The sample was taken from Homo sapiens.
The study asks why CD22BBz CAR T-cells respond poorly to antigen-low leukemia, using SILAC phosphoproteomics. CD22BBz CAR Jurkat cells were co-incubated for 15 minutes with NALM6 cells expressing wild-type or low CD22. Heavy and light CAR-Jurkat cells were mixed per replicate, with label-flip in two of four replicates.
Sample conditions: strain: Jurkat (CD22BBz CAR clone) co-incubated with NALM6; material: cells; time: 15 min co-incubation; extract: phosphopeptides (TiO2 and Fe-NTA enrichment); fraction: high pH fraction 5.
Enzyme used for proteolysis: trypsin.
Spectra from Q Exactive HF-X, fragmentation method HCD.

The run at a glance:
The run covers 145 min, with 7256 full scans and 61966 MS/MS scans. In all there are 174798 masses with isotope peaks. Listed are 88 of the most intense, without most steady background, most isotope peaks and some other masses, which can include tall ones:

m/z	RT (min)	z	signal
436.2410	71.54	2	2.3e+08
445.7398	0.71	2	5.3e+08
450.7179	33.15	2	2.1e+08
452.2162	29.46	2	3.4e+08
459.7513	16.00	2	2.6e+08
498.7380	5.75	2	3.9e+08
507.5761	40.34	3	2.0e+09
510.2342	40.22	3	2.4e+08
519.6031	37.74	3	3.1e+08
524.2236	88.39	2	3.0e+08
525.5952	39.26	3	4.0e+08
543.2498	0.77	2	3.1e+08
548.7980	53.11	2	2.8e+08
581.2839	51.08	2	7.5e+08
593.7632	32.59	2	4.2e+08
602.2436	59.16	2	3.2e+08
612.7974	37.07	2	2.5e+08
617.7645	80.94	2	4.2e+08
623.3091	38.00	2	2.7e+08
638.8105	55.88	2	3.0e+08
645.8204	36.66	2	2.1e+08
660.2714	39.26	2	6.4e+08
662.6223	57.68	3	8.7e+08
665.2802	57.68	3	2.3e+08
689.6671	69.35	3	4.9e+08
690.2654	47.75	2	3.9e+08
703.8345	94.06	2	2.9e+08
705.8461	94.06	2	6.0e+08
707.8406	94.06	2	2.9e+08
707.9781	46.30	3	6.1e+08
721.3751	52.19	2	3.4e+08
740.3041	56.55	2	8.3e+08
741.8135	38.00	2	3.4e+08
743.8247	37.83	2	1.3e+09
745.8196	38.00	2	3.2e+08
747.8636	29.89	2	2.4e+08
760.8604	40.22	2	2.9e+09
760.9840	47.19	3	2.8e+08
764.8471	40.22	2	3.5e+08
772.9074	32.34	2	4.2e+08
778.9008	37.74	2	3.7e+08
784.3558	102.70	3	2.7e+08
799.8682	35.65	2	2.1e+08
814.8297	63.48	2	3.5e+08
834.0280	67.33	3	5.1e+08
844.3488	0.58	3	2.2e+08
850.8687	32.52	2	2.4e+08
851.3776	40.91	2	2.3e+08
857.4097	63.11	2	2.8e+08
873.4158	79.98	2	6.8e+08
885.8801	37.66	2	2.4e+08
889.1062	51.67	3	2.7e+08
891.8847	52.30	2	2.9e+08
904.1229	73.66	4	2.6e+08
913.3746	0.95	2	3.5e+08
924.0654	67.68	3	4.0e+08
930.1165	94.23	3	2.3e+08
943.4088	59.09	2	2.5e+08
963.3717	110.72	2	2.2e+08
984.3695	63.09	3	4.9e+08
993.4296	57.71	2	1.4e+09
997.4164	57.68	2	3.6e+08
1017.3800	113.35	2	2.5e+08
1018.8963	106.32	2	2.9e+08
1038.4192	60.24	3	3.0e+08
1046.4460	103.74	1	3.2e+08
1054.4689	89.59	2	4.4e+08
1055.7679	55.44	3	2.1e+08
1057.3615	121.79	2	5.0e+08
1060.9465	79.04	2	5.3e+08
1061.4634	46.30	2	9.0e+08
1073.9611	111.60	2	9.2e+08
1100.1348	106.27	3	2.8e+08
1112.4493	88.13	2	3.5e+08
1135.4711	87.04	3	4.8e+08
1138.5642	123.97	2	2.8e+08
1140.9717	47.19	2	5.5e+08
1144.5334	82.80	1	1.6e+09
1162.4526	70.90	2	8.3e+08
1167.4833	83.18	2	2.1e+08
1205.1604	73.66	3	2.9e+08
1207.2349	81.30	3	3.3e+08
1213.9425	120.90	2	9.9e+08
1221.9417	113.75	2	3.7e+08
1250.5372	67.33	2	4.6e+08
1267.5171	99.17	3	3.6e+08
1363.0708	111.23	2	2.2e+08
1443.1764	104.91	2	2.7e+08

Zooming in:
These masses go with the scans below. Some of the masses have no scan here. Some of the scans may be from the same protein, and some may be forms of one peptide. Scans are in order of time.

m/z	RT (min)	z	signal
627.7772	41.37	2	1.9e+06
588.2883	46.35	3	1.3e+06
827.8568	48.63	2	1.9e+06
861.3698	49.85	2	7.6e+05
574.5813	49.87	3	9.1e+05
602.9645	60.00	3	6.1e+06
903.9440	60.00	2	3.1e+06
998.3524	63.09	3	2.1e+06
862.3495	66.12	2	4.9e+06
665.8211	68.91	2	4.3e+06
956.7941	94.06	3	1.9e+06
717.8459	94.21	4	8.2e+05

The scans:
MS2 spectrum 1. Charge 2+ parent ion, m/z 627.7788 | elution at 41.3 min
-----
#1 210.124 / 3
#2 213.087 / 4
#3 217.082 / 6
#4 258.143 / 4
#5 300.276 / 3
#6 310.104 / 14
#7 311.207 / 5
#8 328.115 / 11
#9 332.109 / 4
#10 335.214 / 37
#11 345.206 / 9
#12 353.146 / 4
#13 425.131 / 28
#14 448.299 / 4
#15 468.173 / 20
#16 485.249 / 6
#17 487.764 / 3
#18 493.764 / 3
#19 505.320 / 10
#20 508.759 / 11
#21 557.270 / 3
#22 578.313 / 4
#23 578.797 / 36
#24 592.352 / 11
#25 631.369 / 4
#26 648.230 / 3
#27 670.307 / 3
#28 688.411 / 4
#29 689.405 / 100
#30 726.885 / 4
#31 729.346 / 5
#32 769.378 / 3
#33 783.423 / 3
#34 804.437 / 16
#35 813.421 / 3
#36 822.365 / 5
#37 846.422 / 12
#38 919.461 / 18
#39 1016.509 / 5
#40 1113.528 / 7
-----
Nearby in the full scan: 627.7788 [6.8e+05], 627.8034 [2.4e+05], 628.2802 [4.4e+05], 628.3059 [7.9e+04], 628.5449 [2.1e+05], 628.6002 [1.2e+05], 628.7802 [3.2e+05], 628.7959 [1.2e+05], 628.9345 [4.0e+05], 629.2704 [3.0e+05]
Candidates:
1. AS(+79.97)PDDPSGLPGR(+6.02) - 99%
Protein: Protein mono-ADP-ribosyltransferase PARP10 (PARP10, Q53GL7)
Ions assigned: 335.21: y3; 448.30: y4; 505.32: y5; 592.35: y6; 689.41: y7; 345.21: y7^2; 804.44: y8; 919.46: y9; 1016.51: y10; 508.76: y10^2; 353.15: b4-98; 468.17: b5-98; 822.37: b9-98; 213.09: int. PD; 258.14: int. SGL; 328.12: int. PDD

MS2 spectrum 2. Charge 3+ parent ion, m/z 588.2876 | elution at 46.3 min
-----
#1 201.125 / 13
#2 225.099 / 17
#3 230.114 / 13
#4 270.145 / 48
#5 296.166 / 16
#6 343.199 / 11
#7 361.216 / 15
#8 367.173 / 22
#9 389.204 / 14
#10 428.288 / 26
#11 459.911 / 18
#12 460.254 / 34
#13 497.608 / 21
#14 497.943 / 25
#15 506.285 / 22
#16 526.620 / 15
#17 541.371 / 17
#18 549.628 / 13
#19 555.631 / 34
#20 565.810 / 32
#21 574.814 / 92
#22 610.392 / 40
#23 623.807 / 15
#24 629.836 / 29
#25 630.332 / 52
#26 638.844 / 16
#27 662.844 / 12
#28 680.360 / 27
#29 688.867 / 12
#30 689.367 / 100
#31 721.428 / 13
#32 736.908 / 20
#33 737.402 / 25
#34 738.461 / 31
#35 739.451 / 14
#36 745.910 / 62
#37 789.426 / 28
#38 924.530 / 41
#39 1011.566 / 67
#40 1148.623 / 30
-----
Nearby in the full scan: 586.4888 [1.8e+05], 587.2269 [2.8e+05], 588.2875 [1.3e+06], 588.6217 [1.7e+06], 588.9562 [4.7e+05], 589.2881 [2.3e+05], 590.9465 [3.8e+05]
Candidates:
1. SSLTQHSWQS(+79.97)LK(+4.03)DR(+6.02) - 99%
Protein: Telomeric repeat-binding factor 2-interacting protein 1 (TERF2IP, Q9NYB0)
Ions assigned: 296.17: y2; 428.29: y3; 541.37: y4; 623.81: y9^2; 389.20: b4; 610.39: y5-98; 924.53: y7-98; 1011.57: y8-98; 506.29: y8-98^2; 1148.62: y9-98; 574.81: y9-98^2; 638.84: y10-98^2; 689.37: y11-98^2; 745.91: y12-98^2; 789.43: y13-98^2; 270.15: b3-18; 555.63: parent-98^3; 201.13: int. SL; 225.10: int. HS; 230.11: int. TQ; 343.20: int. LTQ; 367.17: int. TQH

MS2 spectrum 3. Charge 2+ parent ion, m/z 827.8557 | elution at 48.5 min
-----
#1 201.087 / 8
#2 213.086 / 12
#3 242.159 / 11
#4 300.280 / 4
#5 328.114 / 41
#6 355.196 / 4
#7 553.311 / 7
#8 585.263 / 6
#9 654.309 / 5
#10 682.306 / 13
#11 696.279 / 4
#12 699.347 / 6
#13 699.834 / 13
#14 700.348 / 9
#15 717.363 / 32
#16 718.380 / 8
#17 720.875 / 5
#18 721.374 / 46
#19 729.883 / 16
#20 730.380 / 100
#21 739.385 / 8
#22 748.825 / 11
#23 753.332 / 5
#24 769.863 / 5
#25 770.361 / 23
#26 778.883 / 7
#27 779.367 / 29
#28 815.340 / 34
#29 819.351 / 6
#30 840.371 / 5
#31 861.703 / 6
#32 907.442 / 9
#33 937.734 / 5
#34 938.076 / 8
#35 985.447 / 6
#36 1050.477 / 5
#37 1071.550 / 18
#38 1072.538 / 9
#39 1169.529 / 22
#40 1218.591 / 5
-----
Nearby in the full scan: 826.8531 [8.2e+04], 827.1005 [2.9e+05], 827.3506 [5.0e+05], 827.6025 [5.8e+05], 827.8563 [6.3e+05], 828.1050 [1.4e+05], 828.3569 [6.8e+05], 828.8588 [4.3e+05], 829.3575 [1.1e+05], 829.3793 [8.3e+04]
Candidates:
1. ASPDDPSGLPGR(+6.02)S(+79.97)PDT - 70%
2. ASPDDPSGLPGR(+6.02)SPDT(+79.97) - 10%
Localization is not certain.
Protein: Protein mono-ADP-ribosyltransferase PARP10 (PARP10, Q53GL7), if the peptide is right
Ions assigned for the leading candidate: 815.34: y7; 985.45: y9; 1169.53: y11; 585.26: y11^2; 748.83: y14^2; 840.37: b9; 717.36: y7-98; 1071.55: y11-98; 699.83: y14-98^2; 819.35: parent-17^2; 328.11: int. PDD; 355.20: int. PSGL; 696.28: int. PGR(+6.02)S(+79.97)PD

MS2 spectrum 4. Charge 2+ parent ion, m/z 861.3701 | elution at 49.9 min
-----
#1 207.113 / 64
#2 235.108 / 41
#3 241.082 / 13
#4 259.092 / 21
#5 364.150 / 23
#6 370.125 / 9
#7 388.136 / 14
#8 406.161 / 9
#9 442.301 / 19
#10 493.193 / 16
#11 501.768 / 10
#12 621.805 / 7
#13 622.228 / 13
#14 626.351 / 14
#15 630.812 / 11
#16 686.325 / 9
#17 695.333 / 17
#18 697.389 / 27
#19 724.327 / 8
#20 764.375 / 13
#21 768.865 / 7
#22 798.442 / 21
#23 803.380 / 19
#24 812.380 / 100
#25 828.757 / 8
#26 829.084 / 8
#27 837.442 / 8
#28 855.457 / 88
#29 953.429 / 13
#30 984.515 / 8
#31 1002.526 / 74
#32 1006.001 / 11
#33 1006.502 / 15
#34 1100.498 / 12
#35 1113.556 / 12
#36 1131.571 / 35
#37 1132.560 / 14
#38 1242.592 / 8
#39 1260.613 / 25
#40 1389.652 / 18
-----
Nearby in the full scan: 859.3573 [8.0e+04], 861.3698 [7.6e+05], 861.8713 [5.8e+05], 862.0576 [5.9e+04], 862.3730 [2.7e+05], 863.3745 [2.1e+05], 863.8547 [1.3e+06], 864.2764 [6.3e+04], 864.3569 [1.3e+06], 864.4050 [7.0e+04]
Candidates:
1. SFEEEFGTAS(+79.97)DK(+4.03)ER(+6.02) - 99%
Protein: Crooked neck-like protein 1 (CRNKL1, Q9BZJ0)
Ions assigned: 442.30: y3; 724.33: y5; 953.43: y8; 1100.50: y9; 235.11: b2; 364.15: b3; 493.19: b4; 622.23: b5; 626.35: y5-98; 697.39: y6-98; 798.44: y7-98; 855.46: y8-98; 1002.53: y9-98; 501.77: y9-98^2; 1131.57: y10-98; 1260.61: y11-98; 630.81: y11-98^2; 1389.65: y12-98; 695.33: y12-98^2; 768.87: y13-98^2; 207.11: a2; 812.38: parent-98^2; 241.08: int. EE-18; 259.09: int. EE; 370.13: int. EEE-18; 388.14: int. EEE; 406.16: int. FEE

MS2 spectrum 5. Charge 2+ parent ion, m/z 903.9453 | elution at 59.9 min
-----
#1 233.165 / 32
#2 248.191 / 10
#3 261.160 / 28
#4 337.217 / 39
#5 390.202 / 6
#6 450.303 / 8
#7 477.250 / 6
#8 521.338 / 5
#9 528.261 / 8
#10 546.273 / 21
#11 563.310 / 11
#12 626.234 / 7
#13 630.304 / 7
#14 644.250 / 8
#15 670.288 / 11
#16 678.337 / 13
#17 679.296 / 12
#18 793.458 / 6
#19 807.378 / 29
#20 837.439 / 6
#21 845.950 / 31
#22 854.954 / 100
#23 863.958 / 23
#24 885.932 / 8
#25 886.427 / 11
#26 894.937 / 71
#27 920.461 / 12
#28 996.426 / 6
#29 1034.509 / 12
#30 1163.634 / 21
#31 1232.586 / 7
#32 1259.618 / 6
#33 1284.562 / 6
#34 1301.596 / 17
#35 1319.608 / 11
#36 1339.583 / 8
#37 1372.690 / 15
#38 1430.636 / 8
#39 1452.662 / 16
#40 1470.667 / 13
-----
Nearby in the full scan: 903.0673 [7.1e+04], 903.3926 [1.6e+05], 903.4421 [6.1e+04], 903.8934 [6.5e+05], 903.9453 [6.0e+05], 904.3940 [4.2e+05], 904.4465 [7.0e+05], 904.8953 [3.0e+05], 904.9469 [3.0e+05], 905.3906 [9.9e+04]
Candidates:
1. ENAR(+6.02)S(+79.97)PSSVTGNALWK(+4.03) - 90%
Protein: Telomeric repeat-binding factor 2-interacting protein 1 (TERF2IP, Q9NYB0)
Ions assigned: 337.22: y2; 450.30: y3; 521.34: y4; 793.46: y7; 1163.63: y11; 477.25: b4; 644.25: b5; 679.30: b13^2; 1470.67: b14; 546.27: b5-98; 626.23: b5-18; 996.43: b9-18; 1259.62: b13-98; 1339.58: b13-18; 630.30: b13-98^2; 670.29: b13-18^2; 1372.69: b14-98; 1452.66: b14-18; 854.95: parent-98^2; 894.94: parent-18^2

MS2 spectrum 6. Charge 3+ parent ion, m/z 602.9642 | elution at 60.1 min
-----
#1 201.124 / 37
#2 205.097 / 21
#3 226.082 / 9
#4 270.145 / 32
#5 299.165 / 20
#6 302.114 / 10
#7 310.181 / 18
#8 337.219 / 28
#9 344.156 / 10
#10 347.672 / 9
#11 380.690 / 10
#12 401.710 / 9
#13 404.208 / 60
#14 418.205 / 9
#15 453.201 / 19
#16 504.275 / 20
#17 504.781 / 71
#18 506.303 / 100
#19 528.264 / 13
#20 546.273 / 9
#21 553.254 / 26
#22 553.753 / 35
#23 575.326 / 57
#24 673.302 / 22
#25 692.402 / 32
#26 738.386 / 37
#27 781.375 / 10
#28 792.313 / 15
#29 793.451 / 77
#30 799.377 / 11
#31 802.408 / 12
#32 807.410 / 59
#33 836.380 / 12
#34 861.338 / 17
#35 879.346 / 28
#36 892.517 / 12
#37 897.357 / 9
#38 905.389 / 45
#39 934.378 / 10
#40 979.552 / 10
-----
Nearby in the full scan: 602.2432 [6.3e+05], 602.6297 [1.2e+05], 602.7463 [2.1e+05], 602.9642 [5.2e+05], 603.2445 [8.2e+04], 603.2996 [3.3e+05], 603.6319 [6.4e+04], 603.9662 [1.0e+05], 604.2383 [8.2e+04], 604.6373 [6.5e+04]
Candidates:
1. ENAR(+6.02)S(+79.97)PSSVTGNALWK(+4.03) - 85%
Protein: Telomeric repeat-binding factor 2-interacting protein 1 (TERF2IP, Q9NYB0)
Ions assigned: 337.22: y2; 692.40: y6; 793.45: y7; 892.52: y8; 979.55: y9; 226.08: b2-18; 546.27: b5-98; 897.36: b8-18

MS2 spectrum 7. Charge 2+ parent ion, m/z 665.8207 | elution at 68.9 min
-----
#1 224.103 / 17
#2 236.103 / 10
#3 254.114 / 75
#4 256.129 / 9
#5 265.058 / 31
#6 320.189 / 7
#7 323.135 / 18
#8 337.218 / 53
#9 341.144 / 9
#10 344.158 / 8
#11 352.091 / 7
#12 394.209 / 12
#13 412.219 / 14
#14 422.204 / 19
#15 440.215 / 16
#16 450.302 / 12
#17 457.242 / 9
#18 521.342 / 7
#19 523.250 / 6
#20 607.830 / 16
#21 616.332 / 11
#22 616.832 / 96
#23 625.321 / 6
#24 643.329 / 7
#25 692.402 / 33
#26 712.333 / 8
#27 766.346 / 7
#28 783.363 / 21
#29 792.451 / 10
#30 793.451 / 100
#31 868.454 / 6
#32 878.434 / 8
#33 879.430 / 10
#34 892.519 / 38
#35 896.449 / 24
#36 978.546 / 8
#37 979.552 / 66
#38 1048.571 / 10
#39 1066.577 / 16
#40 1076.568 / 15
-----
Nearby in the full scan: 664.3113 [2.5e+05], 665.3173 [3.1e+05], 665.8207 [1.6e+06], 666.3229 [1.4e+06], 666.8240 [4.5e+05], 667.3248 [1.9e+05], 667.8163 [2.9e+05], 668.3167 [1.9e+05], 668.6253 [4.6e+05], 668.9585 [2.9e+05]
Compared with scan 6, the neutral mass is about 476.24 Da lighter. Shared peaks include that scan's y2, y6, y7, y8 and y9.
Candidates:
1. S(+79.97)PSSVTGNALWK(+4.03) - 99%
Protein: Telomeric repeat-binding factor 2-interacting protein 1 (TERF2IP, Q9NYB0)
Ions assigned: 337.22: y2; 450.30: y3; 521.34: y4; 692.40: y6; 793.45: y7; 892.52: y8; 979.55: y9; 1066.58: y10; 265.06: b2; 352.09: b3; 320.19: y2-17; 1048.57: y10-18; 254.11: b3-98; 341.14: b4-98; 440.22: b5-98; 712.33: b8-98; 783.36: b9-98; 896.45: b10-98; 616.83: parent-98^2; 344.16: int. TGNA

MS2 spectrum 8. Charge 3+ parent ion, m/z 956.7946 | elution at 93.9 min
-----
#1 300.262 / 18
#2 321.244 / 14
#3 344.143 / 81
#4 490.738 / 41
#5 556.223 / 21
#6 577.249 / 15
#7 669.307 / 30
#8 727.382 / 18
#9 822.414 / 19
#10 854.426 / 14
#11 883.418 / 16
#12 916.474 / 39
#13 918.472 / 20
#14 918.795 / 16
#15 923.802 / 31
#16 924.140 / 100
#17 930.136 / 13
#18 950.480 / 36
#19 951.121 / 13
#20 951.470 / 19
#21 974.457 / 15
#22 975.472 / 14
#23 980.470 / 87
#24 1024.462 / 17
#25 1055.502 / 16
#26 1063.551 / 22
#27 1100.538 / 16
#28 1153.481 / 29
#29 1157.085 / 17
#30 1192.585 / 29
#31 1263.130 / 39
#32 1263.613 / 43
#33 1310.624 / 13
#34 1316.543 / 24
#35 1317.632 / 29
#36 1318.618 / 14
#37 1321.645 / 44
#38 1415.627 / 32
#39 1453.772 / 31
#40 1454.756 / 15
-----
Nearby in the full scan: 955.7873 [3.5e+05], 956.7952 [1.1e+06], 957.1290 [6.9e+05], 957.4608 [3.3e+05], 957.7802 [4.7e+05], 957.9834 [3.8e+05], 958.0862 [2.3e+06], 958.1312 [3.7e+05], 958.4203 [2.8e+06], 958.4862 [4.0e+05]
Candidates:
1. R(+6.02)T(+79.97)PDLPEEEYVK(+4.03)EEIQENEEAVK(+4.03) - 99%
Protein: Telomeric repeat-binding factor 2-interacting protein 1 (TERF2IP, Q9NYB0)
Ions assigned: 321.24: y3; 822.41: y7; 950.48: y8; 1063.55: y9; 1192.59: y10; 1321.65: y11; 1453.77: y12; 727.38: y12^2; 1100.54: y18^2; 1157.09: y19^2; 1263.13: y21^2; 344.14: b2; 556.22: b4; 669.31: b5; 1024.46: b8; 1153.48: b9; 577.25: b9^2; 1316.54: b10; 1415.63: b11; 1055.50: b9-98; 1317.63: b11-98; 854.43: b14-98^2; 1310.62: b22-98^2; 924.14: parent-98^3; 951.12: parent-17^3

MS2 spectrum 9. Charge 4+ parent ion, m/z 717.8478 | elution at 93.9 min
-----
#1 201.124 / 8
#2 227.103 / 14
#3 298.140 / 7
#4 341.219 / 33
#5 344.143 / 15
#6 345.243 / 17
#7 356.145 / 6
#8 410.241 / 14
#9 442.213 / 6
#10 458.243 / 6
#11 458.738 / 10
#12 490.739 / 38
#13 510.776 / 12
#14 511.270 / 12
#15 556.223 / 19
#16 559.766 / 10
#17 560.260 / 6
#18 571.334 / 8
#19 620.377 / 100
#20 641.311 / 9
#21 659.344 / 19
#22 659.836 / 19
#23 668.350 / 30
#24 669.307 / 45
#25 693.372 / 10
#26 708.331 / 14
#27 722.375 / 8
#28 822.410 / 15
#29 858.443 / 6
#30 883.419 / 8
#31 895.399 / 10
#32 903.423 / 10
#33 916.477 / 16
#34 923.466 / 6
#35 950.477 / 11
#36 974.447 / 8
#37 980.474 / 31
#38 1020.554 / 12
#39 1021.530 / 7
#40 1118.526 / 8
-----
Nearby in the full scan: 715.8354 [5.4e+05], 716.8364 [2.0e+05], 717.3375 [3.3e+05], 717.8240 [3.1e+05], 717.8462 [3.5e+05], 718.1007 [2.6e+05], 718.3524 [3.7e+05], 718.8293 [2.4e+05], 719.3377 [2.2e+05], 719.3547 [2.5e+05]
Same neutral mass as scan 8, in a different charge state and at about the same time. The peaks in common include scan 8's b2, b4, b5, y7 and y8.
Candidates:
1. R(+6.02)T(+79.97)PDLPEEEYVK(+4.03)EEIQENEEAVK(+4.03) - 90%
Protein: Telomeric repeat-binding factor 2-interacting protein 1 (TERF2IP, Q9NYB0)
Ions assigned: 693.37: y6; 822.41: y7; 950.48: y8; 858.44: y14^2; 344.14: b2; 556.22: b4; 669.31: b5; 895.40: b7; 903.42: b14^2; 458.24: b4-98; 571.33: b5-98; 641.31: a5; 356.15: int. PEE

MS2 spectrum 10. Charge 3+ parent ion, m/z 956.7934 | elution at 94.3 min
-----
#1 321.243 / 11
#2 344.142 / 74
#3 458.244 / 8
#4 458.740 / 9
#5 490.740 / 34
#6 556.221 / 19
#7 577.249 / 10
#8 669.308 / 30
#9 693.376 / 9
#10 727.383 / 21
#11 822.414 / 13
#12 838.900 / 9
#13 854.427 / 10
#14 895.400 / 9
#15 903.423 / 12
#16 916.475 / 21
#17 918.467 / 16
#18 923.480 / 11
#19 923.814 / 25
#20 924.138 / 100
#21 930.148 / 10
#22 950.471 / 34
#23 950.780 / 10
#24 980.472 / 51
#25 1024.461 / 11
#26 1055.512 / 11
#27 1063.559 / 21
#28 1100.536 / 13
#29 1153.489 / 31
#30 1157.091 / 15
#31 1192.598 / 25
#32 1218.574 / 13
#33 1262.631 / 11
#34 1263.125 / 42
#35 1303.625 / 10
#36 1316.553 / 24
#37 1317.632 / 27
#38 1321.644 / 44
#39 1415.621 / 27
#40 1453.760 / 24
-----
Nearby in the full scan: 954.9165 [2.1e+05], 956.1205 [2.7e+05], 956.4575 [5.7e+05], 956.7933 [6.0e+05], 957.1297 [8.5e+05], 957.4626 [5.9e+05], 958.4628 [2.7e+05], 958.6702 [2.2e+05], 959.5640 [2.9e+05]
The same precursor as scan 8 and at about the same time. The peaks in common include that scan's y9, y10, y11, y12, y12^2, y18^2, y19^2 and y21^2.
Candidates:
1. R(+6.02)T(+79.97)PDLPEEEYVK(+4.03)EEIQENEEAVK(+4.03) - 99%
Protein: Telomeric repeat-binding factor 2-interacting protein 1 (TERF2IP, Q9NYB0)
Ions assigned: 321.24: y3; 693.38: y6; 822.41: y7; 950.47: y8; 1063.56: y9; 1192.60: y10; 1321.64: y11; 1453.76: y12; 727.38: y12^2; 1100.54: y18^2; 1157.09: y19^2; 1263.13: y21^2; 344.14: b2; 556.22: b4; 669.31: b5; 895.40: b7; 1024.46: b8; 1153.49: b9; 577.25: b9^2; 1316.55: b10; 1415.62: b11; 838.90: b13^2; 903.42: b14^2; 1303.63: y11-18; 458.24: b4-98; 1055.51: b9-98; 1218.57: b10-98; 1317.63: b11-98; 854.43: b14-98^2; 924.14: parent-98^3; 950.78: parent-18^3

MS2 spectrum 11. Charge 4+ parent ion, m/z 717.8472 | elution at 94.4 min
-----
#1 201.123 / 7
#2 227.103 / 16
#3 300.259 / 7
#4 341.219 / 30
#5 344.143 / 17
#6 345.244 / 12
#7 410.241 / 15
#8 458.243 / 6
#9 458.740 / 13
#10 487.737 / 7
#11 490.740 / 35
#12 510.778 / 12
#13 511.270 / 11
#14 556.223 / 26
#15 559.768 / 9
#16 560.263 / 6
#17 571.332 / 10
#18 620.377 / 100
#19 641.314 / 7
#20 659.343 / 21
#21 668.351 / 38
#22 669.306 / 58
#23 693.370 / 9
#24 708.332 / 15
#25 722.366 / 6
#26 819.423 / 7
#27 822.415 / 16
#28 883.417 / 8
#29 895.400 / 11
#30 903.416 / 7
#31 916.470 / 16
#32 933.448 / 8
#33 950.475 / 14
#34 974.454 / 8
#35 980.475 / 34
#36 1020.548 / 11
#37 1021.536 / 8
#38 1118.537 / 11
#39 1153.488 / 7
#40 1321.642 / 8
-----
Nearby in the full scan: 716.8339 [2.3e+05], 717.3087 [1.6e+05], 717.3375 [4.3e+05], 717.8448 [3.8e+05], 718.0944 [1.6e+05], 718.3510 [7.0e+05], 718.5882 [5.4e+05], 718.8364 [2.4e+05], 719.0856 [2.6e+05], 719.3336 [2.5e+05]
The same neutral mass as scan 10, in a different charge state and at about the same time. The peaks in common include that scan's b5, b7, b9, b14^2, y6, y7, y8 and y11.
Candidates:
1. R(+6.02)T(+79.97)PDLPEEEYVK(+4.03)EEIQENEEAVK(+4.03) - 90%
Protein: Telomeric repeat-binding factor 2-interacting protein 1 (TERF2IP, Q9NYB0)
Ions assigned: 693.37: y6; 822.42: y7; 950.48: y8; 1321.64: y11; 344.14: b2; 556.22: b4; 669.31: b5; 895.40: b7; 1153.49: b9; 903.42: b14^2; 933.45: y8-17; 458.24: b4-98; 571.33: b5-98; 641.31: a5

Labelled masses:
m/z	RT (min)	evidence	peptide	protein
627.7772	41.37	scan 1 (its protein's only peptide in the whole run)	AS(+79.97)PDDPSGLPGR(+6.02)	PARP10 (rests on one peptide)
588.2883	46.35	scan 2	SSLTQHSWQS(+79.97)LK(+4.03)DR(+6.02)	TERF2IP
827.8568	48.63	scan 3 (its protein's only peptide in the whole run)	ASPDDPSGLPGR(+6.02)S(+79.97)PDT (uncertain)	PARP10, if the peptide is right (rests on one peptide)
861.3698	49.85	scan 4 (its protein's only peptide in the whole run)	SFEEEFGTAS(+79.97)DK(+4.03)ER(+6.02)	CRNKL1 (rests on one peptide)
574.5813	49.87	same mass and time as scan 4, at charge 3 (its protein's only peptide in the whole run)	SFEEEFGTAS(+79.97)DK(+4.03)ER(+6.02)	CRNKL1 (rests on one peptide)
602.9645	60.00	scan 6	ENAR(+6.02)S(+79.97)PSSVTGNALWK(+4.03)	TERF2IP
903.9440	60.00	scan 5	ENAR(+6.02)S(+79.97)PSSVTGNALWK(+4.03)	TERF2IP
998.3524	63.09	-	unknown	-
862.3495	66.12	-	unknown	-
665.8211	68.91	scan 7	S(+79.97)PSSVTGNALWK(+4.03)	TERF2IP
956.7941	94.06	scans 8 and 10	R(+6.02)T(+79.97)PDLPEEEYVK(+4.03)EEIQENEEAVK(+4.03)	TERF2IP
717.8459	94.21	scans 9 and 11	R(+6.02)T(+79.97)PDLPEEEYVK(+4.03)EEIQENEEAVK(+4.03)	TERF2IP

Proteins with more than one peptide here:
- Scans 2, 5, 6, 7, 8, 9, 10 and 11: 4 peptides of Telomeric repeat-binding factor 2-interacting protein 1 (TERF2IP, Q9NYB0). These scans cover residues 150-165, 170-183 and 229-251 of its 399 residues.